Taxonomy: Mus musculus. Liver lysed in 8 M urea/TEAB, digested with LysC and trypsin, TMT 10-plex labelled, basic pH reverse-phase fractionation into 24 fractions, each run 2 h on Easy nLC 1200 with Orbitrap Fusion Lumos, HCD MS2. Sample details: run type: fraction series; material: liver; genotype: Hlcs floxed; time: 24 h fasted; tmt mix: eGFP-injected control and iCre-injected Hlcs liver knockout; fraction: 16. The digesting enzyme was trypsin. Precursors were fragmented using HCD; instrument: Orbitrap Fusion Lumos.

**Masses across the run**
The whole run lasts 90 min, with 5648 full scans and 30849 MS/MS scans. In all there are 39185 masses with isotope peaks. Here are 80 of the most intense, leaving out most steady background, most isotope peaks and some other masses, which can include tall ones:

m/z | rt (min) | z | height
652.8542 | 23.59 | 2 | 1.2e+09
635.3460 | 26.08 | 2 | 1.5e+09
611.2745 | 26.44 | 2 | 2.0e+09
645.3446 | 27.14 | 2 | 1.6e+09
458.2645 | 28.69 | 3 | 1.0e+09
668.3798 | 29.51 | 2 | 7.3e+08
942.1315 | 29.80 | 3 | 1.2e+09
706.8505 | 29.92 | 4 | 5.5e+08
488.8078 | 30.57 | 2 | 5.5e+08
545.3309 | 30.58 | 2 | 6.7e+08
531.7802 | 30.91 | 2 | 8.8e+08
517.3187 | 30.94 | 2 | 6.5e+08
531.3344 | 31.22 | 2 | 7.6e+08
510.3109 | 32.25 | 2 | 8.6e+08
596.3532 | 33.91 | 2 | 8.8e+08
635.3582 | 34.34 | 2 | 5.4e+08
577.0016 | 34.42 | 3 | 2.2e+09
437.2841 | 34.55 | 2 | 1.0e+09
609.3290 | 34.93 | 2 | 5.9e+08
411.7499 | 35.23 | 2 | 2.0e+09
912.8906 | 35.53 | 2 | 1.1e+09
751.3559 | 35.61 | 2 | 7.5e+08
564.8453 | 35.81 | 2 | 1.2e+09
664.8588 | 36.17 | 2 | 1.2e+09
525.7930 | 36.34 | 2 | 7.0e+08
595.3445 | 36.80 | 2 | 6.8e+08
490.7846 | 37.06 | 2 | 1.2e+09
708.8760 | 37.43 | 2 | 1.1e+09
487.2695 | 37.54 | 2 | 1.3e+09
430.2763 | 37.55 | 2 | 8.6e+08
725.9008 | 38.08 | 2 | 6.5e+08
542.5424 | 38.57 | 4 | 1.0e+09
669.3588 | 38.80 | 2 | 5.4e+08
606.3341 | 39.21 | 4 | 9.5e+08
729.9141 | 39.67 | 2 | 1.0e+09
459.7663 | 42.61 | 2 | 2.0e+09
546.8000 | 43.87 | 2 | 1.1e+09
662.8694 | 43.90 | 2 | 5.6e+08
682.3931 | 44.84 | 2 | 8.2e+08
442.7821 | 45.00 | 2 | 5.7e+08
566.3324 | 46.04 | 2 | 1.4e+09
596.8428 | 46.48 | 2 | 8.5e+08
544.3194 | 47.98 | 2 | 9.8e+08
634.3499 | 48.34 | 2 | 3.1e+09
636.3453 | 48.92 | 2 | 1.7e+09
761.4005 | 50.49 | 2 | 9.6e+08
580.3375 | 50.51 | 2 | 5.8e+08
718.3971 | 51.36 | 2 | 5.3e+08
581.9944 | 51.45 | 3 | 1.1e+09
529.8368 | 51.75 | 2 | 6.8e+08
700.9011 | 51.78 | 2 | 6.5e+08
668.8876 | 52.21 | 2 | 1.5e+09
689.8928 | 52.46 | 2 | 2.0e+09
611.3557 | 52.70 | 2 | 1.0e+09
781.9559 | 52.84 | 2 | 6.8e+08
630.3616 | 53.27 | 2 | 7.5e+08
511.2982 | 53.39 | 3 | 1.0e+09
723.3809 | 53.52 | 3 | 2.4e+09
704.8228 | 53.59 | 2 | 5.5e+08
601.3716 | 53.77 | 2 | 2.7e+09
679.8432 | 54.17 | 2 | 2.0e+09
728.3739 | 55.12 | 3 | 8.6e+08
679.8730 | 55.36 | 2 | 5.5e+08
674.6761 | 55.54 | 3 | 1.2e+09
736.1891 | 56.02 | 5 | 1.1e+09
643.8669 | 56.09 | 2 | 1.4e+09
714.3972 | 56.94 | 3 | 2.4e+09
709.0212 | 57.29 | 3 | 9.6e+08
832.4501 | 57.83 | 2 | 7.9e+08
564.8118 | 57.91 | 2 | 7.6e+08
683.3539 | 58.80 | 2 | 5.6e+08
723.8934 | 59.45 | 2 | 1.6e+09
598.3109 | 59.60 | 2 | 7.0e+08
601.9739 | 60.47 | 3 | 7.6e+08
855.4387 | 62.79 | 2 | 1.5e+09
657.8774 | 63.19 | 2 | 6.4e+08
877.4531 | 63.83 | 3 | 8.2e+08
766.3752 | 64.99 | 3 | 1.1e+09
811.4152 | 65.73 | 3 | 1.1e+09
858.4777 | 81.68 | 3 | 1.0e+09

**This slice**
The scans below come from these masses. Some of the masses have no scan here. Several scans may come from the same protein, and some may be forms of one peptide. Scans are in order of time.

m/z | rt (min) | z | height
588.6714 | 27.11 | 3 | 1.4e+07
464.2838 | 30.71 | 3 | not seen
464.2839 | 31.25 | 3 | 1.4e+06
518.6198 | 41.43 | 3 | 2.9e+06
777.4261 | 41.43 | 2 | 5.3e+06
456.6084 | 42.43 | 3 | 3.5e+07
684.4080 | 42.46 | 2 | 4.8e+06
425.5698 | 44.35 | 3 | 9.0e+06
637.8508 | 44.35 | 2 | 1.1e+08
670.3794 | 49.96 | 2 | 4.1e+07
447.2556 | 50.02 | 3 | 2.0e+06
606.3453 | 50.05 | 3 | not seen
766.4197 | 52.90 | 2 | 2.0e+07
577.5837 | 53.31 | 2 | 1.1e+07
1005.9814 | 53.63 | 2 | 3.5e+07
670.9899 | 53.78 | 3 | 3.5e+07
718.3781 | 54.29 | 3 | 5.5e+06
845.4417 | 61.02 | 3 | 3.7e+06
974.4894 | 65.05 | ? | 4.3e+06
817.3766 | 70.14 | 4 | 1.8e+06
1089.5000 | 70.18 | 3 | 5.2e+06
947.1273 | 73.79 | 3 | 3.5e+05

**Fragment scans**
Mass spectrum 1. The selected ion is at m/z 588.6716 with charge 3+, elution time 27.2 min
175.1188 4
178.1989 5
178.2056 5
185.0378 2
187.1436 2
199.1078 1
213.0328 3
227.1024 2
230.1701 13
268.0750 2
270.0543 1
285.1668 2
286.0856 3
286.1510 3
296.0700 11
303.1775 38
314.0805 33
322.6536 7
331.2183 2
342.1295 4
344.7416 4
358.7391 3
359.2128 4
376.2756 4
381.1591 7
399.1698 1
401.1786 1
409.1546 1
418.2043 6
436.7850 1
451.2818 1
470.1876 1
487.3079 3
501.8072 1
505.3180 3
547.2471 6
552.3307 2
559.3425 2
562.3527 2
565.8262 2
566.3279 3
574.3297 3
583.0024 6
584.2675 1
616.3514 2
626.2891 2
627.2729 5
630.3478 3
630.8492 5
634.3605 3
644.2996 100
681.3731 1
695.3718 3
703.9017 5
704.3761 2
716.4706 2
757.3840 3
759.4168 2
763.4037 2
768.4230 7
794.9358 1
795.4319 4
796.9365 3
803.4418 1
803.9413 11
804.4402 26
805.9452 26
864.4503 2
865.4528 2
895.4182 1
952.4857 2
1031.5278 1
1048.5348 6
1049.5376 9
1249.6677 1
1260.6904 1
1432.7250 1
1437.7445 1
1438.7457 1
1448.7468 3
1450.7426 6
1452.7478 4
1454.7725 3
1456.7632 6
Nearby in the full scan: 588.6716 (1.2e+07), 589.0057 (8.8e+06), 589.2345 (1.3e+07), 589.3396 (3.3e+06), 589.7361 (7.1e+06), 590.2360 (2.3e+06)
Fragment annotation: 376.2756 [y1+]; 505.3180 [y2+]; 634.3605 [y3+]; 763.4037 [y4+]; 864.4503 [y5+]; 1048.5348 [y7+]; 359.2128 [b1+]; 716.4706 [b2+]; 358.7391 [b2++]; 565.8262 [b6++]; 630.3478 [b7++]; 487.3079 [y2-H2O+]; 616.3514 [y3-H2O+]; 331.2183 [a1+]; 230.1701 [intact tag]
Putative IDs:
1) [TMT6plex]-EK[TMT6plex]PSTEEEK[TMT6plex] | highly likely
Protein: Zinc transporter SLC39A7 (Slc39a7, Q31125)

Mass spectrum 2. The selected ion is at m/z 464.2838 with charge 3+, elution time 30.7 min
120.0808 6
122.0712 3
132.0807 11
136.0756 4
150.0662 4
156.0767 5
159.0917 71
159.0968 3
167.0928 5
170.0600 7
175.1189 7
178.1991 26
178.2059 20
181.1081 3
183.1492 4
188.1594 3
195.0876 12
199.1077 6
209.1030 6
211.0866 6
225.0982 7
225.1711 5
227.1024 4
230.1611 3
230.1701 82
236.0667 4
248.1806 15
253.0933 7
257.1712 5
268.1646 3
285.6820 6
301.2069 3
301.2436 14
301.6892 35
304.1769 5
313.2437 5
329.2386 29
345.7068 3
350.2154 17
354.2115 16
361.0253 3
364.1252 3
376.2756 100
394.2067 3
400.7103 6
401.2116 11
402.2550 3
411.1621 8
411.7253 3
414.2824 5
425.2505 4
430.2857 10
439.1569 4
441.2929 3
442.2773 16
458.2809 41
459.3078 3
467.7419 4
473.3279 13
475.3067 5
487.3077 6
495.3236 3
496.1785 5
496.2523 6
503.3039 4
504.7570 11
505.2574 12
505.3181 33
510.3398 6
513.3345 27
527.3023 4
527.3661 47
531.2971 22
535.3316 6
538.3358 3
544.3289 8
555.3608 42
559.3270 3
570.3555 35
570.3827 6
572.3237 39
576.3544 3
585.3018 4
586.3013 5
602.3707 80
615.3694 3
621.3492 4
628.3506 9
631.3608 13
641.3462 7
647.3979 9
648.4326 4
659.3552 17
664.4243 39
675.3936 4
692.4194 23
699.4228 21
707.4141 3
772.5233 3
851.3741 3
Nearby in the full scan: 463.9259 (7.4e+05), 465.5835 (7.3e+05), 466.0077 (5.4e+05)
Fragment annotation: 376.2756 [y1+]; 505.3181 [y2+]; 602.3707 [y3+]; 301.6892 [y3++]; 699.4228 [y4+]; 350.2154 [y4++]; 442.2773 [b4+]; 555.3608 [b5+]; 692.4194 [b6+]; 487.3077 [y2-H2O+]; 354.2115 [b3-NH3+]; 425.2505 [b4-NH3+]; 538.3358 [b5-NH3+]; 675.3936 [b6-NH3+]; 414.2824 [a4+]; 527.3661 [a5+]; 664.4243 [a6+]; 458.2809 [precursor-H2O+++]; 230.1701 [intact tag]
Putative IDs:
1) RLTALHPPEK[TMT6plex] | almost certain
Protein: Signal recognition particle receptor subunit alpha (Srpra, Q9DBG7)

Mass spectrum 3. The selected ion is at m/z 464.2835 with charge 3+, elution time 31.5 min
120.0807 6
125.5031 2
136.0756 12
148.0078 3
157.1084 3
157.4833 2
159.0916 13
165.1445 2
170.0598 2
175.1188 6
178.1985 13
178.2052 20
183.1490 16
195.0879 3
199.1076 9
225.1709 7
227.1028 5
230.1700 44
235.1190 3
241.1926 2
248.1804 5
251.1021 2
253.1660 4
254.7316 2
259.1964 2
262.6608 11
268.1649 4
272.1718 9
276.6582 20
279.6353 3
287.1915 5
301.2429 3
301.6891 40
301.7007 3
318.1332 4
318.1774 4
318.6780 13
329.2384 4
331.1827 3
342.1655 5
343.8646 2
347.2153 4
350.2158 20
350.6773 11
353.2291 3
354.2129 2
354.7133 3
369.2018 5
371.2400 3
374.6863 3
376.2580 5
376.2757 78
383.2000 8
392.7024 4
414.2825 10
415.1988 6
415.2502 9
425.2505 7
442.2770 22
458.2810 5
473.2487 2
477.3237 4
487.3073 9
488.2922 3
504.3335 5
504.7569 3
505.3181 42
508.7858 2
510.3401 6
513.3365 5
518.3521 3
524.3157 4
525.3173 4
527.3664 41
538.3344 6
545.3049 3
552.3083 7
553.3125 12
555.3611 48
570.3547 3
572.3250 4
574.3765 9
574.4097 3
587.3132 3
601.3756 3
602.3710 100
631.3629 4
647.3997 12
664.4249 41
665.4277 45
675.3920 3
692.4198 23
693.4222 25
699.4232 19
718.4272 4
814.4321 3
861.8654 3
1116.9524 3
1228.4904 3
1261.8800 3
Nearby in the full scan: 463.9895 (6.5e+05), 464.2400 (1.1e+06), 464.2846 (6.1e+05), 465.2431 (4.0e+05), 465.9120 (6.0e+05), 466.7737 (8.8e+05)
The same precursor as scan 2. Shared peaks include scan 2's b5+, b6+, y1+, y2+, y3+, y3++, y4+ and y4++.
Fragment annotation: 376.2757 [y1+]; 505.3181 [y2+]; 253.1660 [y2++]; 602.3710 [y3+]; 301.6891 [y3++]; 699.4232 [y4+]; 350.2158 [y4++]; 371.2400 [b3+]; 442.2770 [b4+]; 555.3611 [b5+]; 692.4198 [b6+]; 487.3073 [y2-H2O+]; 488.2922 [y2-NH3+]; 353.2291 [b3-H2O+]; 354.2129 [b3-NH3+]; 425.2505 [b4-NH3+]; 538.3344 [b5-NH3+]; 675.3920 [b6-NH3+]; 414.2825 [a4+]; 527.3664 [a5+]; 664.4249 [a6+]; 458.2810 [precursor-H2O+++]; 199.1076 [PE-CO internal]; 227.1028 [PE internal]; 235.1190 [HP internal]; 230.1700 [intact tag]
Putative IDs:
1) RLTALHPPEK[TMT6plex] | almost certain
Protein: Signal recognition particle receptor subunit alpha (Srpra, Q9DBG7)

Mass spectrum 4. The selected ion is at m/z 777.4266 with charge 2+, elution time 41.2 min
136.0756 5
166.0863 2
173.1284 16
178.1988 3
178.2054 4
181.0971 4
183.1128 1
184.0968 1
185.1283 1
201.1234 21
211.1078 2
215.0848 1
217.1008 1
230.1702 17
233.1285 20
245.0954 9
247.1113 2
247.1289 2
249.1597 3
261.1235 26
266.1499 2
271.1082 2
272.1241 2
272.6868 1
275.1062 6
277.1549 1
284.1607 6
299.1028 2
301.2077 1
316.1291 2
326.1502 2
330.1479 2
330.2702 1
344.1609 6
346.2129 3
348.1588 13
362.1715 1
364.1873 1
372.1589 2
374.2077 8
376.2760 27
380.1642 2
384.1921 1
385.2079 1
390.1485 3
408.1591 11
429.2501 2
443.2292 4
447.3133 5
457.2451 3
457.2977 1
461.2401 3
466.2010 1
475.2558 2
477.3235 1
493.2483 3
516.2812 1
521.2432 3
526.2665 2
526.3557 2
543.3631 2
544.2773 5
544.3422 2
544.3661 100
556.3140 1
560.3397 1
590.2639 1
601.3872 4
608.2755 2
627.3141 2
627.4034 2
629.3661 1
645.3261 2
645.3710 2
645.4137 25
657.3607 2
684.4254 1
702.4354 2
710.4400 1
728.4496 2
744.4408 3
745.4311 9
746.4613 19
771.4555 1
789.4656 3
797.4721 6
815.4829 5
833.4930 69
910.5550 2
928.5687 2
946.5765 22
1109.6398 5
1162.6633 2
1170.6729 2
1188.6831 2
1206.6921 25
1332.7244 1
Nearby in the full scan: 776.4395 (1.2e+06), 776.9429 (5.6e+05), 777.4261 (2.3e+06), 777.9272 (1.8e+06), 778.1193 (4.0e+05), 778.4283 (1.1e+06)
Fragment annotation: 376.2760 [y1+]; 447.3133 [y2+]; 544.3661 [y3+]; 645.4137 [y4+]; 746.4613 [y5+]; 833.4930 [y6+]; 946.5765 [y7+]; 1109.6398 [y8+]; 1206.6921 [y9+]; 201.1234 [b2+]; 348.1588 [b3+]; 608.2755 [b5+]; 526.3557 [y3-H2O+]; 627.4034 [y4-H2O+]; 728.4496 [y5-H2O+]; 815.4829 [y6-H2O+]; 928.5687 [y7-H2O+]; 1188.6831 [y9-H2O+]; 183.1128 [b2-H2O+]; 284.1607 [b3-CH4SO+]; 330.1479 [b3-H2O+]; 544.2773 [b5-CH4SO+]; 590.2639 [b5-H2O+]; 657.3607 [b6-CH4SO+]; 173.1284 [a2+]; 745.4311 [precursor-CH4SO++]; 217.1008 [M[Oxidation]P-CO internal]; 233.1285 [PY-CO internal]; 245.0954 [M[Oxidation]P internal]; 247.1113 [VM[Oxidation] internal]; 249.1597 [YI-CO internal]; 261.1235 [PY internal]; 277.1549 [YI internal]; 364.1873 [YIS internal]; 374.2077 [PYI internal]; 408.1591 [M[Oxidation]PY internal]; 461.2401 [PYIS internal]; 521.2432 [M[Oxidation]PYI internal]; 136.0756 [imm Y]; 230.1702 [intact tag]
Putative IDs:
1) TVM[Oxidation]PYISTTPAK[TMT6plex] | almost certain
Protein: Integrin beta-1 (Itgb1, P09055)

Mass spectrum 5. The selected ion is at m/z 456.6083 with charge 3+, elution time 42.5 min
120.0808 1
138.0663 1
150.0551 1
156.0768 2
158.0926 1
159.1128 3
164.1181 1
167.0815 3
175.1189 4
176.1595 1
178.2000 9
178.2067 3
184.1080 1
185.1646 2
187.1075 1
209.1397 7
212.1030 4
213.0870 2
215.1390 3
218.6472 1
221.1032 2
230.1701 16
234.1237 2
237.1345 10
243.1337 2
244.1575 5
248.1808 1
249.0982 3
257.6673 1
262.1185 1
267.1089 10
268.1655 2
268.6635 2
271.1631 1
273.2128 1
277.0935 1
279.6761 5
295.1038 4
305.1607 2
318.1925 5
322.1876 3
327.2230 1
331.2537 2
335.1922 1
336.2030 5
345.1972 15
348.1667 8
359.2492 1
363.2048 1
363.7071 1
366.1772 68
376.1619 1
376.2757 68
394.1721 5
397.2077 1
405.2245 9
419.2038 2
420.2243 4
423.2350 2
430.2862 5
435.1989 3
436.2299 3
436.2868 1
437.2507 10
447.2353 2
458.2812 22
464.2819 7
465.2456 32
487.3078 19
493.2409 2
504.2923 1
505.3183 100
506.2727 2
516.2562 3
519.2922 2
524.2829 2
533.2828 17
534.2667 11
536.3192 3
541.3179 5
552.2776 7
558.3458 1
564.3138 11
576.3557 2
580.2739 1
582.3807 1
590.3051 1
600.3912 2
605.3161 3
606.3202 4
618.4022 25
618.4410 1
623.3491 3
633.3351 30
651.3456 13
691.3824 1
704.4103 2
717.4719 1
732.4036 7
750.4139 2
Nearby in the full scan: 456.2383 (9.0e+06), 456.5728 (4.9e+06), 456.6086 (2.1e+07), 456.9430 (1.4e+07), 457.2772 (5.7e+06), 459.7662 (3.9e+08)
Fragment annotation: 376.2757 [y1+]; 505.3183 [y2+]; 618.4022 [y3+]; 717.4719 [y4+]; 366.1772 [b3+]; 465.2456 [b4+]; 564.3138 [b5+]; 651.3456 [b6+]; 750.4139 [b7+]; 359.2492 [y1-NH3+]; 487.3078 [y2-H2O+]; 244.1575 [y2-H2O++]; 600.3912 [y3-H2O+]; 348.1667 [b3-H2O+]; 447.2353 [b4-H2O+]; 633.3351 [b6-H2O+]; 732.4036 [b7-H2O+]; 437.2507 [a4+]; 536.3192 [a5+]; 623.3491 [a6+]; 159.1128 [VS-CO internal]; 187.1075 [VS internal]; 209.1397 [HV-CO internal]; 215.1390 [LE-CO internal]; 237.1345 [HV internal]; 243.1337 [LE internal]; 249.0982 [EH-H2O internal]; 267.1089 [EH internal]; 336.2030 [HVV internal]; 423.2350 [HVVS internal]; 230.1701 [intact tag]
Putative IDs:
1) VEHVVSVLEK[TMT6plex] | almost certain
Protein: UDP-glucose:glycoprotein glucosyltransferase 1 (Uggt1, Q6P5E4)

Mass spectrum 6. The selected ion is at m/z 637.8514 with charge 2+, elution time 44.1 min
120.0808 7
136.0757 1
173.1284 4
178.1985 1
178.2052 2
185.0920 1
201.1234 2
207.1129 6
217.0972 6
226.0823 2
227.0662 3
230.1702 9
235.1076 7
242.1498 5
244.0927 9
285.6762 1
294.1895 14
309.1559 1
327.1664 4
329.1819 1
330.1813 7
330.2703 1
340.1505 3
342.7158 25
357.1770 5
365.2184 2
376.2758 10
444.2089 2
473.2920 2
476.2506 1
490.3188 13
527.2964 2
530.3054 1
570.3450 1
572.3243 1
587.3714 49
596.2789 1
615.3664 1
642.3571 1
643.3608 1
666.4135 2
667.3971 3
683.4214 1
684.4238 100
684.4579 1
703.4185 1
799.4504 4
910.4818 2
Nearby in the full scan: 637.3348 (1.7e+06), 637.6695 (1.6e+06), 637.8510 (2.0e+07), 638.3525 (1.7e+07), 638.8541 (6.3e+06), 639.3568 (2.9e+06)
Fragment annotation: 376.2758 [y1+]; 490.3188 [y2+]; 587.3714 [y3+]; 684.4238 [y4+]; 342.7158 [y4++]; 799.4504 [y5+]; 235.1076 [b2+]; 476.2506 [b4+]; 473.2920 [y2-NH3+]; 570.3450 [y3-NH3+]; 666.4135 [y4-H2O+]; 667.3971 [y4-NH3+]; 910.4818 [y6-NH3+]; 217.0972 [b2-H2O+]; 330.1813 [b3-H2O+]; 207.1129 [a2+]; 173.1284 [SL-CO internal]; 201.1234 [SL internal]; 242.1498 [LQ internal]; 244.0927 [QD internal]; 309.1559 [PPN internal]; 329.1819 [SLQ internal]; 357.1770 [LQD internal]; 444.2089 [SLQD internal]; 120.0808 [imm F]; 230.1702 [intact tag]
Putative IDs:
1) FSLQDPPNK[TMT6plex] | almost certain
Protein: UDP-glucose 6-dehydrogenase (Ugdh, O70475)

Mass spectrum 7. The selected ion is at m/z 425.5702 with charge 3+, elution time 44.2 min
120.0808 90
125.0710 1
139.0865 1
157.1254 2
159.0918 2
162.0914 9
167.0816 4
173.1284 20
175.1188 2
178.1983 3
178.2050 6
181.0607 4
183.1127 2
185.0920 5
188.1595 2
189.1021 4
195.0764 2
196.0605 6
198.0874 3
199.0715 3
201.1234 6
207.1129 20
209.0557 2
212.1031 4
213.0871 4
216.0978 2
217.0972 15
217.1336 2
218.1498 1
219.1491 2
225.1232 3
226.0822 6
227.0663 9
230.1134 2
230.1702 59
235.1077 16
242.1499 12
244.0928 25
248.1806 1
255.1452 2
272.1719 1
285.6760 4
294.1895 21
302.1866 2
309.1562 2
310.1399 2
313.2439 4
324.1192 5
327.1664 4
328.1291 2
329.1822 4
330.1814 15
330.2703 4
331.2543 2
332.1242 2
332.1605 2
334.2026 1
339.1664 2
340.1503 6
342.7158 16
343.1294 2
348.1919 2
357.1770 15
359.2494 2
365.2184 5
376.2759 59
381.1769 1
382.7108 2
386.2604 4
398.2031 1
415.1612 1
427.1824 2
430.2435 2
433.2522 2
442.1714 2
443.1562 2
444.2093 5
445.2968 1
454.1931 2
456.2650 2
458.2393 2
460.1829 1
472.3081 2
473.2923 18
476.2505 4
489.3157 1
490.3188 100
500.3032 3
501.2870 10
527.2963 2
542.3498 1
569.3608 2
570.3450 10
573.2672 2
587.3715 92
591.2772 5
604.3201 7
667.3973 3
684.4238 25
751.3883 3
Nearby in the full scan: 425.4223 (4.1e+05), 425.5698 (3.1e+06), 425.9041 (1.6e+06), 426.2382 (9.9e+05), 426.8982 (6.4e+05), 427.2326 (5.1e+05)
The same neutral mass as scan 6, at another charge and at about the same time. The peaks in common include that scan's b2+, b4+, y1+, y2+, y3+, y4+ and y4++.
Fragment annotation: 376.2759 [y1+]; 490.3188 [y2+]; 587.3715 [y3+]; 294.1895 [y3++]; 684.4238 [y4+]; 342.7158 [y4++]; 235.1077 [b2+]; 348.1919 [b3+]; 476.2505 [b4+]; 591.2772 [b5+]; 359.2494 [y1-NH3+]; 472.3081 [y2-H2O+]; 473.2923 [y2-NH3+]; 569.3608 [y3-H2O+]; 570.3450 [y3-NH3+]; 285.6760 [y3-NH3++]; 667.3973 [y4-NH3+]; 334.2026 [y4-NH3++]; 217.0972 [b2-H2O+]; 330.1814 [b3-H2O+]; 458.2393 [b4-H2O+]; 573.2672 [b5-H2O+]; 207.1129 [a2+]; 173.1284 [SL-CO internal]; 183.1127 [SL-H2O internal]; 185.0920 [DP-CO internal]; 201.1234 [SL internal]; 212.1031 [PN internal]; 213.0871 [DP internal]; 216.0978 [QD-CO internal]; 242.1499 [LQ internal]; 244.0928 [QD internal]; 309.1562 [PPN internal]; 310.1399 [DPP internal]; 329.1822 [SLQ internal]; 357.1770 [LQD internal]; 444.2093 [SLQD internal]; 120.0808 [imm F]; 230.1702 [intact tag]
Putative IDs:
1) FSLQDPPNK[TMT6plex] | almost certain
Protein: UDP-glucose 6-dehydrogenase (Ugdh, O70475)

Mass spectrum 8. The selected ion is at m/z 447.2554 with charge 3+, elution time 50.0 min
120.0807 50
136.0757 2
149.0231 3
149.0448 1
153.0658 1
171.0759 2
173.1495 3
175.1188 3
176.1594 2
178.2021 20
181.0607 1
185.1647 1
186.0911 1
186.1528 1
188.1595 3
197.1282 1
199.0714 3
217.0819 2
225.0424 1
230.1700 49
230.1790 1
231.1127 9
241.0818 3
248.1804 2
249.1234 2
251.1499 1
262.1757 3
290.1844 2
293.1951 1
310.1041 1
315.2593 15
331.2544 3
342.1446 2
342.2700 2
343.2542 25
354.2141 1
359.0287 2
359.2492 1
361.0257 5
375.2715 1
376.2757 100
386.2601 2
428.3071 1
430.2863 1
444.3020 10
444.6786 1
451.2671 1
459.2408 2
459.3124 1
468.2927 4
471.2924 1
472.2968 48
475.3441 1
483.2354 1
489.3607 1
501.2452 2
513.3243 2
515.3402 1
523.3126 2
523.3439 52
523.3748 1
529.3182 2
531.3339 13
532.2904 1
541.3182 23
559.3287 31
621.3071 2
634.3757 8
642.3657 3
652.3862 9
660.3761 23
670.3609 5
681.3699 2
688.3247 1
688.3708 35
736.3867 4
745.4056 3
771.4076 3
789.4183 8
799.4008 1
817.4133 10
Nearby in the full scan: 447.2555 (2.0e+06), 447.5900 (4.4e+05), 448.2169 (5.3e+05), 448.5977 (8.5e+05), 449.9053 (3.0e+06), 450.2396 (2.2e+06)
Fragment annotation: 376.2757 [y1+]; 523.3439 [y2+]; 262.1757 [y2++]; 652.3862 [y3+]; 343.2542 [b1+]; 472.2968 [b2+]; 559.3287 [b3+]; 688.3708 [b4+]; 817.4133 [b5+]; 359.2492 [y1-NH3+]; 634.3757 [y3-H2O+]; 541.3182 [b3-H2O+]; 670.3609 [b4-H2O+]; 799.4008 [b5-H2O+]; 315.2593 [a1+]; 444.3020 [a2+]; 531.3339 [a3+]; 660.3761 [a4+]; 789.4183 [a5+]; 199.0714 [ES-H2O internal]; 217.0819 [ES internal]; 120.0807 [imm F]; 230.1700 [intact tag]
Putative IDs:
1) [TMT6plex]-IESEEFK[TMT6plex] | highly likely
Protein: BolA-like protein 3 (Bola3, Q8CEI1)

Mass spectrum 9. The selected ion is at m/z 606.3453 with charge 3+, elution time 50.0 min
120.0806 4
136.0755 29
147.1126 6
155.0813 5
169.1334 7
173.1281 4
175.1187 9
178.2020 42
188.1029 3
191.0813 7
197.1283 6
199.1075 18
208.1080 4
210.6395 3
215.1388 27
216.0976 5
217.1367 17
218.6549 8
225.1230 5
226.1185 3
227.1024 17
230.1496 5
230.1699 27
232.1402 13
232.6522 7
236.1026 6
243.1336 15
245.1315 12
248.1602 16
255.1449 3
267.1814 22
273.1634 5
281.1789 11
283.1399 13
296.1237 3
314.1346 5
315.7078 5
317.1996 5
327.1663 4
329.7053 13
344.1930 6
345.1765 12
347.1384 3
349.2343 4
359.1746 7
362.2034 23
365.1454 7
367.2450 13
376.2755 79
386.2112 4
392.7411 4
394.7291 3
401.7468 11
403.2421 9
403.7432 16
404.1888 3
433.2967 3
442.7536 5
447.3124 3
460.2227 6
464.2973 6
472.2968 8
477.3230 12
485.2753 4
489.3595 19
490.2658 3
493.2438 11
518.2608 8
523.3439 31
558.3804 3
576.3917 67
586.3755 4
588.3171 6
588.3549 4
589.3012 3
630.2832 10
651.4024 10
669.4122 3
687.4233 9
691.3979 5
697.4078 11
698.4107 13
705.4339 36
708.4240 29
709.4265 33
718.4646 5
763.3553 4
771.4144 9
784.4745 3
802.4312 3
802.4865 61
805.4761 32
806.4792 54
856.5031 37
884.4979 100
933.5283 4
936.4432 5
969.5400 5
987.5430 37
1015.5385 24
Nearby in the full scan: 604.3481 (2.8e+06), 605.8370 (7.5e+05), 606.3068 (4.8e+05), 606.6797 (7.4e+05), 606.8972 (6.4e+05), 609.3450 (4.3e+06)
Fragment annotation: 376.2755 [y1+]; 489.3595 [y2+]; 576.3917 [y3+]; 705.4339 [y4+]; 802.4865 [y5+]; 401.7468 [y5++]; 933.5283 [y6+]; 367.2450 [b3+]; 464.2973 [b4+]; 232.6522 [b4++]; 281.1789 [b5++]; 329.7053 [b6++]; 884.4979 [b8+]; 442.7536 [b8++]; 1015.5385 [b9+]; 558.3804 [y3-H2O+]; 687.4233 [y4-H2O+]; 784.4745 [y5-H2O+]; 392.7411 [y5-H2O++]; 349.2343 [b3-H2O+]; 175.1187 [b3-H2O++]; 856.5031 [a8+]; 987.5430 [a9+]; 296.1237 [PES-H2O internal]; 314.1346 [PES internal]; 518.2608 [PPPPE internal]; 230.1699 [intact tag]
Putative IDs:
1) LPRPPPPEMPESLK[TMT6plex] | almost certain
Protein: Solute carrier family 25 member 3 (Slc25a3, Q8VEM8)

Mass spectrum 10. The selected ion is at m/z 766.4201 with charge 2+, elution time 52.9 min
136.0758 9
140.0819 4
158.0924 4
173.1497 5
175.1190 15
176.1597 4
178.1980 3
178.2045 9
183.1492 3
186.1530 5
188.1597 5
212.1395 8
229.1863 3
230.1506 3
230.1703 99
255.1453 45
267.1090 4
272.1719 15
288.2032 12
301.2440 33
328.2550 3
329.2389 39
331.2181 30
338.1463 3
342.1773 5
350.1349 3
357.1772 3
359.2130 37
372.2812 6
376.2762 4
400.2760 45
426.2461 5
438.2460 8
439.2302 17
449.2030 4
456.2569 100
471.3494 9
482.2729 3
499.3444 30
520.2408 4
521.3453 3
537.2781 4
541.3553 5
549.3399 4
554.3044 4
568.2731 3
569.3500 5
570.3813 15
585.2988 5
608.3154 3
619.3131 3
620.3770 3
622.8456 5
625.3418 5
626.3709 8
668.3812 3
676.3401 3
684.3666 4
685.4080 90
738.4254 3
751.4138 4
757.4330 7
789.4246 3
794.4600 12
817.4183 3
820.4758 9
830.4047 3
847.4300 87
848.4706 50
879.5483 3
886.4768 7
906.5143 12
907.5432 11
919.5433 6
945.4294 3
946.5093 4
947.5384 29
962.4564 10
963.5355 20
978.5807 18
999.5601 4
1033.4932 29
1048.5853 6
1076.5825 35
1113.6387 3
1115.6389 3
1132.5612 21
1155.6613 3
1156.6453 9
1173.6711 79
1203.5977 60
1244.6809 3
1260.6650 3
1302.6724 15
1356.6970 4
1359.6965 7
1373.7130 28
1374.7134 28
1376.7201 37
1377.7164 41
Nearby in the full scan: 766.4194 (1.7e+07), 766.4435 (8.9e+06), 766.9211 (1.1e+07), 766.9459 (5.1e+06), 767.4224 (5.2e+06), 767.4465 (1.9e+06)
Fragment annotation: 175.1190 [y1+]; 272.1719 [y2+]; 456.2569 [y4+]; 585.2988 [y5+]; 684.3666 [y6+]; 847.4300 [y7+]; 962.4564 [y8+]; 1033.4932 [y9+]; 1132.5612 [y10+]; 1203.5977 [y11+]; 329.2389 [b1+]; 400.2760 [b2+]; 499.3444 [b3+]; 570.3813 [b4+]; 685.4080 [b5+]; 848.4706 [b6+]; 947.5384 [b7+]; 1076.5825 [b8+]; 1260.6650 [b10+]; 158.0924 [y1-NH3+]; 255.1453 [y2-NH3+]; 342.1773 [y3-NH3+]; 438.2460 [y4-H2O+]; 439.2302 [y4-NH3+]; 568.2731 [y5-NH3+]; 830.4047 [y7-NH3+]; 945.4294 [y8-NH3+]; 301.2440 [a1+]; 372.2812 [a2+]; 471.3494 [a3+]; 820.4758 [a6+]; 919.5433 [a7+]; 1048.5853 [a8+]; 350.1349 [ADY internal]; 357.1772 [AVAD internal]; 449.2030 [VADY internal]; 136.0758 [imm Y]; 230.1703 [intact tag]
Putative IDs:
1) [TMT6plex]-VAVADYVEPSPR | almost certain
Protein: Thioredoxin reductase 2, mitochondrial (Txnrd2, Q9JLT4)
Likely co-fragmented peptide: [TMT6plex]-EPLGPALAHELR/2 at m/z 766.44, with 288.2032 [y2+]; 554.3044 [y4+]; 569.3500 [b3+]; 625.3418 [y5+]; 626.3709 [b4+]; 738.4254 [y6+]; 794.4600 [b6+]; 906.5143 [y8+]; 907.5432 [b7+]; 963.5355 [y9+]; 978.5807 [b8+]; 1115.6389 [b9+]; 1173.6711 [y11+]; 1244.6809 [b10+]

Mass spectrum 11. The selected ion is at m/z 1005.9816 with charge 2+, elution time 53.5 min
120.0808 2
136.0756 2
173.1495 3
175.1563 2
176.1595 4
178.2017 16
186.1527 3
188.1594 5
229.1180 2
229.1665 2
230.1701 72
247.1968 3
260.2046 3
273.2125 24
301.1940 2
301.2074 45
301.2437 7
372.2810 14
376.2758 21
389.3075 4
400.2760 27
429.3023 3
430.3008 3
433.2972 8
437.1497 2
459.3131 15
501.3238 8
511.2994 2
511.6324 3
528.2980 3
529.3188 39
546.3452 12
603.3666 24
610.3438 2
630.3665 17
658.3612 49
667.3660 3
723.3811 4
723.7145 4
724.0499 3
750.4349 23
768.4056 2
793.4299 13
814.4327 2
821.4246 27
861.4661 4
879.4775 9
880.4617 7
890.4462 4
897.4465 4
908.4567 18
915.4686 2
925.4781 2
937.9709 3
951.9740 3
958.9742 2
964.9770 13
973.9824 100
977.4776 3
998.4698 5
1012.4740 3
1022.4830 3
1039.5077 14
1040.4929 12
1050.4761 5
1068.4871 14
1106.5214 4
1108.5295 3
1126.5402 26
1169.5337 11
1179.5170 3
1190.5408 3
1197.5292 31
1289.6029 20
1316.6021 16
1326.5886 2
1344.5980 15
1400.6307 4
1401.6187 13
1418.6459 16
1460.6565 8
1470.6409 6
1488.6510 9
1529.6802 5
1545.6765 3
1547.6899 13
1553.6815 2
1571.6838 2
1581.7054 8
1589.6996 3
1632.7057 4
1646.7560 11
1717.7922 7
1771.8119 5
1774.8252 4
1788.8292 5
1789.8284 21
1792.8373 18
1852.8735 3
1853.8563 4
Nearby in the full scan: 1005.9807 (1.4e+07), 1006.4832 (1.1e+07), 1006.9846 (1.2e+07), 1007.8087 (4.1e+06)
Fragment annotation: 376.2758 [y1+]; 610.3438 [y3+]; 667.3660 [y4+]; 814.4327 [y5+]; 1190.5408 [y8+]; 301.2074 [b1+]; 400.2760 [b2+]; 529.3188 [b3+]; 658.3612 [b4+]; 821.4246 [b5+]; 908.4567 [b6+]; 1068.4871 [b7+]; 1197.5292 [b8+]; 1344.5980 [b9+]; 1401.6187 [b10+]; 1488.6510 [b11+]; 459.3131 [y2-CH4SO+]; 546.3452 [y3-CH4SO+]; 603.3666 [y4-CH4SO+]; 750.4349 [y5-CH4SO+]; 879.4775 [y6-CH4SO+]; 1039.5077 [y7-CH4SO+]; 1126.5402 [y8-CH4SO+]; 1289.6029 [y9-CH4SO+]; 1418.6459 [y10-CH4SO+]; 1547.6899 [y11-CH4SO+]; 1646.7560 [y12-CH4SO+]; 890.4462 [b6-H2O+]; 1050.4761 [b7-H2O+]; 1179.5170 [b8-H2O+]; 1326.5886 [b9-H2O+]; 1470.6409 [b11-H2O+]; 1571.6838 [b12-CH4SO+]; 273.2125 [a1+]; 372.2810 [a2+]; 501.3238 [a3+]; 630.3665 [a4+]; 793.4299 [a5+]; 880.4617 [a6+]; 1040.4929 [a7+]; 1169.5337 [a8+]; 1316.6021 [a9+]; 1460.6565 [a11+]; 973.9824 [precursor-CH4SO++]; 437.1497 [C[Carbamidomethyl]EF internal]; 120.0808 [imm F]; 136.0756 [imm Y]; 230.1701 [intact tag]
Putative IDs:
1) [TMT6plex]-AVEEYSC[Carbamidomethyl]EFGSM[Oxidation]K[TMT6plex] | almost certain
Protein: Solute carrier family 25 member 3 (Slc25a3, Q8VEM8)

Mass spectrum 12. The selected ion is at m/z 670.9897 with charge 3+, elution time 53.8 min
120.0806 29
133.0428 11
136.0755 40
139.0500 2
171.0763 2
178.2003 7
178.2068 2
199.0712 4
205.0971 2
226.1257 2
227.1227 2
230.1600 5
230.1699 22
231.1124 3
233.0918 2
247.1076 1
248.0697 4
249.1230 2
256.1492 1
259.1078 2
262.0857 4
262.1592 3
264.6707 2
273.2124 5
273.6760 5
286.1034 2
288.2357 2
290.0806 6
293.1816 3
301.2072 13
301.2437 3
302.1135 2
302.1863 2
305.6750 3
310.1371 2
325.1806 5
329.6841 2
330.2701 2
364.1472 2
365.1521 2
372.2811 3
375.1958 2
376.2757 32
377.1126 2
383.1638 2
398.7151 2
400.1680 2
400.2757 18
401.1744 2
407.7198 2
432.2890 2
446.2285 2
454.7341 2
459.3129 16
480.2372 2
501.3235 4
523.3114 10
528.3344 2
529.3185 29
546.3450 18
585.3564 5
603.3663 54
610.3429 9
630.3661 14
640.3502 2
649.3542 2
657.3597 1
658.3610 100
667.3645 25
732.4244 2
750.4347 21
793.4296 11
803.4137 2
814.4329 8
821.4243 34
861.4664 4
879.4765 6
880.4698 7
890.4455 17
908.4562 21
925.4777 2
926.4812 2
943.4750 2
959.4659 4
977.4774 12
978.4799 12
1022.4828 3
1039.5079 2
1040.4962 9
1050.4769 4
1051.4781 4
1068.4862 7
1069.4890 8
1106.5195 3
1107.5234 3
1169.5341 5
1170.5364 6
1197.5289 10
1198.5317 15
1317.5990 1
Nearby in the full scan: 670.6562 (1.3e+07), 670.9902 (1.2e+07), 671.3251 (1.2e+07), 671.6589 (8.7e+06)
The same neutral mass as scan 11, at another charge and at about the same time. Shared peaks include that scan's b5+, b6+, b7+, b8+, y1+, y3+, y4+ and y5+.
Fragment annotation: 376.2757 [y1+]; 523.3114 [y2+]; 262.1592 [y2++]; 610.3429 [y3+]; 305.6750 [y3++]; 667.3645 [y4+]; 814.4329 [y5+]; 407.7198 [y5++]; 943.4750 [y6+]; 301.2072 [b1+]; 400.2757 [b2+]; 529.3185 [b3+]; 658.3610 [b4+]; 821.4243 [b5+]; 908.4562 [b6+]; 1068.4862 [b7+]; 1197.5289 [b8+]; 459.3129 [y2-CH4SO+]; 230.1600 [y2-CH4SO++]; 546.3450 [y3-CH4SO+]; 273.6760 [y3-CH4SO++]; 603.3663 [y4-CH4SO+]; 649.3542 [y4-H2O+]; 325.1806 [y4-H2O++]; 750.4347 [y5-CH4SO+]; 398.7151 [y5-H2O++]; 879.4765 [y6-CH4SO+]; 1039.5079 [y7-CH4SO+]; 640.3502 [b4-H2O+]; 803.4137 [b5-H2O+]; 890.4455 [b6-H2O+]; 1050.4769 [b7-H2O+]; 273.2124 [a1+]; 372.2811 [a2+]; 501.3235 [a3+]; 630.3661 [a4+]; 793.4296 [a5+]; 1040.4962 [a7+]; 1169.5341 [a8+]; 205.0971 [FG internal]; 248.0697 [SC[Carbamidomethyl] internal]; 262.0857 [C[Carbamidomethyl]E-CO internal]; 290.0806 [C[Carbamidomethyl]E internal]; 377.1126 [SC[Carbamidomethyl]E internal]; 120.0806 [imm F]; 133.0428 [imm C(cam)]; 136.0755 [imm Y]; 230.1699 [intact tag]; 1051.4781 [b7-H2O+ M+1]; 1069.4890 [b7+ M+1]; 1170.5364 [a8+ M+1]
Putative IDs:
1) [TMT6plex]-AVEEYSC[Carbamidomethyl]EFGSM[Oxidation]K[TMT6plex] | almost certain
Protein: Solute carrier family 25 member 3 (Slc25a3, Q8VEM8)

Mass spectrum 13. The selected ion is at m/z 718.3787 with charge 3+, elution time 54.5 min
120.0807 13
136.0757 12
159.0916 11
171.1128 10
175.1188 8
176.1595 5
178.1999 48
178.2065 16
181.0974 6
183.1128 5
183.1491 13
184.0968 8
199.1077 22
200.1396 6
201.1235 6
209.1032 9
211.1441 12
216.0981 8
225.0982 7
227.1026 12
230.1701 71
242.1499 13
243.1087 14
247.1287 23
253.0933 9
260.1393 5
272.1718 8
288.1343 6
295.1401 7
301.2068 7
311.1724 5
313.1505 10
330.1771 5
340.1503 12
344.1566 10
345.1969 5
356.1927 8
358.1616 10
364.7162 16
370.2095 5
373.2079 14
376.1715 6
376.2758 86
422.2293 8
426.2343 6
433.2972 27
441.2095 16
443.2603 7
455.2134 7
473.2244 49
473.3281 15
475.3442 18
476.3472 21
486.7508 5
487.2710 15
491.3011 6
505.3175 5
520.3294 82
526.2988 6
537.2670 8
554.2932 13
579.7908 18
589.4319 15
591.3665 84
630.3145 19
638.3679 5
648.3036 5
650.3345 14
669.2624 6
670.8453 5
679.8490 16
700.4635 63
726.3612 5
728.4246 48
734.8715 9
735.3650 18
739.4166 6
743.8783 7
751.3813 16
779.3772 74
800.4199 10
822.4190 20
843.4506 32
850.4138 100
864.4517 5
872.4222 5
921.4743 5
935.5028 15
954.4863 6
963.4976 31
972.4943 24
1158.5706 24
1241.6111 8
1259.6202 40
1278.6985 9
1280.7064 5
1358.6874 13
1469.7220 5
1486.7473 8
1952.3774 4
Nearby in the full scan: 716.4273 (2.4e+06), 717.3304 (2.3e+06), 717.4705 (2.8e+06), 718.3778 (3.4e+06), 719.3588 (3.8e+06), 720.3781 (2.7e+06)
Fragment annotation: 376.2758 [y1+]; 433.2972 [y2+]; 520.3294 [y3+]; 591.3665 [y4+]; 728.4246 [y5+]; 364.7162 [y5++]; 843.4506 [y6+]; 422.2293 [y6++]; 972.4943 [y7+]; 486.7508 [y7++]; 1158.5706 [y8+]; 579.7908 [y8++]; 1259.6202 [y9+]; 630.3145 [y9++]; 1358.6874 [y10+]; 679.8490 [y10++]; 1486.7473 [y11+]; 743.8783 [y11++]; 800.4199 [y12++]; 864.4517 [y13++]; 921.4743 [y14++]; 211.1441 [b2+]; 426.2343 [b4+]; 554.2932 [b5+]; 954.4863 [y7-H2O+]; 1241.6111 [y9-H2O+]; 670.8453 [y10-H2O++]; 1469.7220 [y11-NH3+]; 734.8715 [y11-H2O++]; 735.3650 [y11-NH3++]; 537.2670 [b5-NH3+]; 183.1491 [a2+]; 526.2988 [a5+]; 171.1128 [PT-CO internal]; 181.0974 [PT-H2O internal]; 183.1128 [VT-H2O internal]; 199.1077 [PT internal]; 201.1235 [VT internal]; 209.1032 [HA internal]; 216.0981 [TN internal]; 225.0982 [DH-CO internal]; 242.1499 [QL internal]; 243.1087 [NQ internal]; 253.0933 [DH internal]; 260.1393 [TW-CO internal]; 288.1343 [TW internal]; 295.1401 [PTN-H2O internal]; 313.1505 [PTN internal]; 344.1566 [TNQ internal]; 356.1927 [NQL internal]; 370.2095 [QLQ internal]; 441.2095 [PTNQ internal]; 159.0916 [imm W]; 230.1701 [intact tag]
Putative IDs:
1) LPTNQLQVTWEDHASGK[TMT6plex] | almost certain
Protein: Thioredoxin reductase 2, mitochondrial (Txnrd2, Q9JLT4)

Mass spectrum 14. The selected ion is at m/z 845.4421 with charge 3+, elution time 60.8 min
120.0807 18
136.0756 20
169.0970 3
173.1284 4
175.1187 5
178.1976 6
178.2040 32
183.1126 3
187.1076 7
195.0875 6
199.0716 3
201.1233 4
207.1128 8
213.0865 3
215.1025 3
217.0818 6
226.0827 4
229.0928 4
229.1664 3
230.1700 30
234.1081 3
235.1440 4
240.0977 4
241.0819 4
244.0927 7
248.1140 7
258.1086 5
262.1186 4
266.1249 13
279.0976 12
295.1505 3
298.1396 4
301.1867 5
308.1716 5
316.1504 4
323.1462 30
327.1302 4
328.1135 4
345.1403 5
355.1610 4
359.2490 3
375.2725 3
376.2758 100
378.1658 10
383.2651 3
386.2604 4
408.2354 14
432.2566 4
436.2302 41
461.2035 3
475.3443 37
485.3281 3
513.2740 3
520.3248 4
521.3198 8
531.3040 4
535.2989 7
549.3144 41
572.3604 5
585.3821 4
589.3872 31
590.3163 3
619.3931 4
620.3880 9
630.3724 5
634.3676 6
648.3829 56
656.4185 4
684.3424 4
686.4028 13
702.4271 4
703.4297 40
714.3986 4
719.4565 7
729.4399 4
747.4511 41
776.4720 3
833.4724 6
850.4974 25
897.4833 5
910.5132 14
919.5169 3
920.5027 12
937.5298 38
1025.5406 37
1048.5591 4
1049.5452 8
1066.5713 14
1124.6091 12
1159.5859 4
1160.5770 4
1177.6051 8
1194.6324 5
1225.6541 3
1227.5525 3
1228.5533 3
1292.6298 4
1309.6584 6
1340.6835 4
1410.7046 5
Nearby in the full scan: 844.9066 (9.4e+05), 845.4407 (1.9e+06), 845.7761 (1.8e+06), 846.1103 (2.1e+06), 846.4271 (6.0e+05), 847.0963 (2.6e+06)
Fragment annotation: 376.2758 [y1+]; 475.3443 [y2+]; 589.3872 [y3+]; 703.4297 [y4+]; 850.4974 [y5+]; 937.5298 [y6+]; 1066.5713 [y7+]; 1194.6324 [y8+]; 1309.6584 [y9+]; 1410.7046 [y10+]; 266.1249 [b3+]; 323.1462 [b4+]; 436.2302 [b5+]; 549.3144 [b6+]; 648.3829 [b7+]; 747.4511 [b8+]; 910.5132 [b9+]; 1025.5406 [b10+]; 513.2740 [b10++]; 1124.6091 [b11+]; 1225.6541 [b12+]; 1340.6835 [b13+]; 359.2490 [y1-NH3+]; 572.3604 [y3-NH3+]; 686.4028 [y4-NH3+]; 833.4724 [y5-NH3+]; 919.5169 [y6-H2O+]; 920.5027 [y6-NH3+]; 1048.5591 [y7-H2O+]; 1049.5452 [y7-NH3+]; 1177.6051 [y8-NH3+]; 1292.6298 [y9-NH3+]; 248.1140 [b3-H2O+]; 531.3040 [b6-H2O+]; 630.3724 [b7-H2O+]; 729.4399 [b8-H2O+]; 295.1505 [a4+]; 408.2354 [a5+]; 521.3198 [a6+]; 620.3880 [a7+]; 719.4565 [a8+]; 173.1284 [VT-CO internal]; 183.1126 [VT-H2O internal]; 187.1076 [DV-CO internal]; 195.0875 [HG internal]; 199.0716 [TD-H2O internal]; 201.1233 [VT internal]; 215.1025 [DV internal]; 217.0818 [TD internal]; 229.0928 [NN internal]; 240.0977 [QE-H2O internal]; 244.0927 [DQ internal]; 258.1086 [QE internal]; 262.1186 [FN internal]; 279.0976 [YD internal]; 298.1396 [DVT-H2O internal]; 308.1716 [HGI internal]; 316.1504 [DVT internal]; 327.1302 [TDQ-H2O internal]; 345.1403 [TDQ internal]; 378.1658 [VYD internal]; 383.2651 [GIIV internal]; 120.0807 [imm F]; 136.0756 [imm Y]; 230.1700 [intact tag]
Putative IDs:
1) GAHGIIVVYDVTDQESFNNVK[TMT6plex] | almost certain
Protein: Ras-related protein Rab-1A (Rab1a, P62821)

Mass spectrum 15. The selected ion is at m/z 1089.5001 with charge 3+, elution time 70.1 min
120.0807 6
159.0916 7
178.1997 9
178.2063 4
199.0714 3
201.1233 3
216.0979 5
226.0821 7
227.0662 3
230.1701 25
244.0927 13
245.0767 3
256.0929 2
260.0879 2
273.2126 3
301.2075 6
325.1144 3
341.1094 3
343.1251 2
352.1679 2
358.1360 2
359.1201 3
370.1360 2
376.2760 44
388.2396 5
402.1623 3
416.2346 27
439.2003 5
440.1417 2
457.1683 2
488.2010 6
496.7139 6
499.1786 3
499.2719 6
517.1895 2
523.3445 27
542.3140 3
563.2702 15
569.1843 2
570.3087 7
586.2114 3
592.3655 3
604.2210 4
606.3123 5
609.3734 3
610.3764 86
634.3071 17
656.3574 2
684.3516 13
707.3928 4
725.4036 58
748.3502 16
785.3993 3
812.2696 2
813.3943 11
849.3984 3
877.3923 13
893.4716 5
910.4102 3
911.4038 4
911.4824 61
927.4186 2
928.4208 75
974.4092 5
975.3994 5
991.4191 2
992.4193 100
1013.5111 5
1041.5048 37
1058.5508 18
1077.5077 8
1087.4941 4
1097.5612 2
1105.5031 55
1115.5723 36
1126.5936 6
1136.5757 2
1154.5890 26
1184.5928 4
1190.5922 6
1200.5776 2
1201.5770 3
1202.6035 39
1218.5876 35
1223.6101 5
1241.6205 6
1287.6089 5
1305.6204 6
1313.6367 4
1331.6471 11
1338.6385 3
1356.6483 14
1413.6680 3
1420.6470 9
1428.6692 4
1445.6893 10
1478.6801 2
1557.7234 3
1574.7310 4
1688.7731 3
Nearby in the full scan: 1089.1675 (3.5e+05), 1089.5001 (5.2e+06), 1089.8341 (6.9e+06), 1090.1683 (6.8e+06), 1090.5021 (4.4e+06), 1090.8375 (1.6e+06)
Fragment annotation: 376.2760 [y1+]; 523.3445 [y2+]; 610.3764 [y3+]; 725.4036 [y4+]; 911.4824 [y5+]; 1058.5508 [y6+]; 1115.5723 [y7+]; 1202.6035 [y8+]; 1331.6471 [y9+]; 1445.6893 [y10+]; 1574.7310 [y11+]; 1688.7731 [y12+]; 301.2075 [b1+]; 416.2346 [b2+]; 563.2702 [b3+]; 634.3071 [b4+]; 748.3502 [b5+]; 877.3923 [b6+]; 992.4193 [b7+]; 1105.5031 [b8+]; 1218.5876 [b9+]; 1305.6204 [b10+]; 1420.6470 [b11+]; 592.3655 [y3-H2O+]; 707.3928 [y4-H2O+]; 893.4716 [y5-H2O+]; 1097.5612 [y7-H2O+]; 1184.5928 [y8-H2O+]; 1313.6367 [y9-H2O+]; 1428.6692 [y10-NH3+]; 499.2719 [b3-CH4SO+]; 570.3087 [b4-CH4SO+]; 684.3516 [b5-CH4SO+]; 813.3943 [b6-CH4SO+]; 928.4208 [b7-CH4SO+]; 974.4092 [b7-H2O+]; 975.3994 [b7-NH3+]; 1041.5048 [b8-CH4SO+]; 1087.4941 [b8-H2O+]; 1154.5890 [b9-CH4SO+]; 1200.5776 [b9-H2O+]; 1241.6205 [b10-CH4SO+]; 1287.6089 [b10-H2O+]; 1356.6483 [b11-CH4SO+]; 1413.6680 [b12-CH4SO+]; 273.2126 [a1+]; 388.2396 [a2+]; 606.3123 [a4+]; 849.3984 [a6+]; 1077.5077 [a8+]; 1190.5922 [a9+]; 201.1233 [LS internal]; 216.0979 [TN internal]; 226.0821 [NE-H2O internal]; 227.0662 [ED-H2O internal]; 244.0927 [NE internal]; 245.0767 [ED internal]; 260.0879 [SDG internal]; 341.1094 [NED-H2O internal]; 358.1360 [NEN internal]; 359.1201 [NED internal]; 402.1623 [GTNE internal]; 120.0807 [imm F]; 159.0916 [imm W]; 230.1701 [intact tag]; 1201.5770 [b9-H2O+ M+1]
Putative IDs:
1) [TMT6plex]-ADM[Oxidation]ANEDLLSDGTNENESGFWDSFK[TMT6plex] | almost certain
Protein: UDP-glucose:glycoprotein glucosyltransferase 1 (Uggt1, Q6P5E4)

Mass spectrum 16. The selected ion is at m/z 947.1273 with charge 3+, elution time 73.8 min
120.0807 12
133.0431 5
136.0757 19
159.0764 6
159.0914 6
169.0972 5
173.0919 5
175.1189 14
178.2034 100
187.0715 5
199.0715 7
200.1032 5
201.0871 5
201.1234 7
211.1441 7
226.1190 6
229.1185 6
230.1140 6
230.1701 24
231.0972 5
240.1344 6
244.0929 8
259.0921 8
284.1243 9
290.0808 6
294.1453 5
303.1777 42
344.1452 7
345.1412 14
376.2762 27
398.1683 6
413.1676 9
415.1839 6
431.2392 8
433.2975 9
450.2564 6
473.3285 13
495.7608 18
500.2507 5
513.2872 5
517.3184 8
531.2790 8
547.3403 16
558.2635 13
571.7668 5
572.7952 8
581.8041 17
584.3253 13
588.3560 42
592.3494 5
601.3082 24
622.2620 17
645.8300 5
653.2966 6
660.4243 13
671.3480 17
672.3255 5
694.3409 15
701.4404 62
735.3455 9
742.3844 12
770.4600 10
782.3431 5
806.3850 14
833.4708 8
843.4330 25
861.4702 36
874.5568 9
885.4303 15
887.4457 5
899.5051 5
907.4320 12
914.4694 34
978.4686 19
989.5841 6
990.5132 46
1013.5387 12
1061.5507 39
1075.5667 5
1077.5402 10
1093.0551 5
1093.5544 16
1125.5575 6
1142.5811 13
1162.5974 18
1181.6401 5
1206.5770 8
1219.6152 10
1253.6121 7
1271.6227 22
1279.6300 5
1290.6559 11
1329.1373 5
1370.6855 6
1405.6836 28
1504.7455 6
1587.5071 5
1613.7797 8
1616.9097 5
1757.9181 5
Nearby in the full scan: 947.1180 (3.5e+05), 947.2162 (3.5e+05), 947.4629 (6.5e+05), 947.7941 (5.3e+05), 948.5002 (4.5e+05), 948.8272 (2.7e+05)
Fragment annotation: 175.1189 [y1+]; 303.1777 [y2+]; 622.2620 [y5+]; 735.3455 [y6+]; 806.3850 [y7+]; 907.4320 [y8+]; 978.4686 [y9+]; 1077.5402 [y10+]; 1206.5770 [y11+]; 517.3184 [b3+]; 588.3560 [b4+]; 701.4404 [b5+]; 861.4702 [b6+]; 990.5132 [b7+]; 1061.5507 [b8+]; 1162.5974 [b9+]; 1219.6152 [b10+]; 1290.6559 [b11+]; 1405.6836 [b12+]; 1504.7455 [b13+]; 558.2635 [y5-CH4SO+]; 671.3480 [y6-CH4SO+]; 742.3844 [y7-CH4SO+]; 843.4330 [y8-CH4SO+]; 914.4694 [y9-CH4SO+]; 1013.5387 [y10-CH4SO+]; 1142.5811 [y11-CH4SO+]; 1271.6227 [y12-CH4SO+]; 1370.6855 [y13-CH4SO+]; 1613.7797 [y16-CH4SO+]; 833.4708 [a6+]; 230.1140 [ATG internal]; 244.0929 [GAD internal]; 344.1452 [DVE internal]; 345.1412 [TGAD internal]; 415.1839 [ADVE internal]; 133.0431 [imm C(cam)]; 230.1701 [intact tag]
Putative IDs:
1) [TMT6plex]-SISALC[Carbamidomethyl]EATGADVEEVATAIGM[Oxidation]DQR | almost certain
Protein: UDP-glucose 6-dehydrogenase (Ugdh, O70475)

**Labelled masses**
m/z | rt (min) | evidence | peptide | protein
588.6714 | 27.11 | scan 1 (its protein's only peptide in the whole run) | [TMT6plex]-EK[TMT6plex]PSTEEEK[TMT6plex] | Slc39a7 (rests on one peptide)
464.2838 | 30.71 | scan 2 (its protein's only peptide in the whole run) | RLTALHPPEK[TMT6plex] | Srpra (rests on one peptide)
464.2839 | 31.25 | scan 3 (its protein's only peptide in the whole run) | RLTALHPPEK[TMT6plex] | Srpra (rests on one peptide)
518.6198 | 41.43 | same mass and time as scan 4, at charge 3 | TVM[Oxidation]PYISTTPAK[TMT6plex] | Itgb1
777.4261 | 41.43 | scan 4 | TVM[Oxidation]PYISTTPAK[TMT6plex] | Itgb1
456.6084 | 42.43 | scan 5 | VEHVVSVLEK[TMT6plex] | Uggt1
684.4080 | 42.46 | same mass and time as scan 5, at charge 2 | VEHVVSVLEK[TMT6plex] | Uggt1
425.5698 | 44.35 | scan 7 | FSLQDPPNK[TMT6plex] | Ugdh
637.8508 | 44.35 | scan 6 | FSLQDPPNK[TMT6plex] | Ugdh
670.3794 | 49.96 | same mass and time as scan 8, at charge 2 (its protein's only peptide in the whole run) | [TMT6plex]-IESEEFK[TMT6plex] | Bola3 (rests on one peptide)
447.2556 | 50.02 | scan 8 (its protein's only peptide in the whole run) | [TMT6plex]-IESEEFK[TMT6plex] | Bola3 (rests on one peptide)
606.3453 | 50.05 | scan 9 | LPRPPPPEMPESLK[TMT6plex] | Slc25a3
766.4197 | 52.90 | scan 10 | [TMT6plex]-VAVADYVEPSPR | Txnrd2
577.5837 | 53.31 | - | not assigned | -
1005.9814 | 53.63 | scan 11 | [TMT6plex]-AVEEYSC[Carbamidomethyl]EFGSM[Oxidation]K[TMT6plex] | Slc25a3
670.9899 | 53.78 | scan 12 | [TMT6plex]-AVEEYSC[Carbamidomethyl]EFGSM[Oxidation]K[TMT6plex] | Slc25a3
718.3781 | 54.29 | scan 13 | LPTNQLQVTWEDHASGK[TMT6plex] | Txnrd2
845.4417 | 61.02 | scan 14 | GAHGIIVVYDVTDQESFNNVK[TMT6plex] | Rab1a
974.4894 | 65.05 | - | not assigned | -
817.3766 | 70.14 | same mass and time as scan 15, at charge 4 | [TMT6plex]-ADM[Oxidation]ANEDLLSDGTNENESGFWDSFK[TMT6plex] | Uggt1
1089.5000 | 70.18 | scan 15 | [TMT6plex]-ADM[Oxidation]ANEDLLSDGTNENESGFWDSFK[TMT6plex] | Uggt1
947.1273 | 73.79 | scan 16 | [TMT6plex]-SISALC[Carbamidomethyl]EATGADVEEVATAIGM[Oxidation]DQR | Ugdh

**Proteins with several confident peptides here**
- Scans 5 and 15: 2 peptides of UDP-glucose:glycoprotein glucosyltransferase 1 (Uggt1, Q6P5E4). These scans cover residues 586-595 and 1213-1237 of its 1551 residues.
- Scans 6, 7 and 16: 2 peptides of UDP-glucose 6-dehydrogenase (Ugdh, O70475). These scans cover residues 236-260 and 481-489 of its 493 residues.
- Scans 9, 11 and 12: 2 peptides of Solute carrier family 25 member 3 (Slc25a3, Q8VEM8). These scans cover residues 46-58 and 337-350 of its 357 residues.
- Scans 10 and 13: 2 peptides of Thioredoxin reductase 2, mitochondrial (Txnrd2, Q9JLT4). These scans cover residues 65-76 and 287-303 of its 524 residues.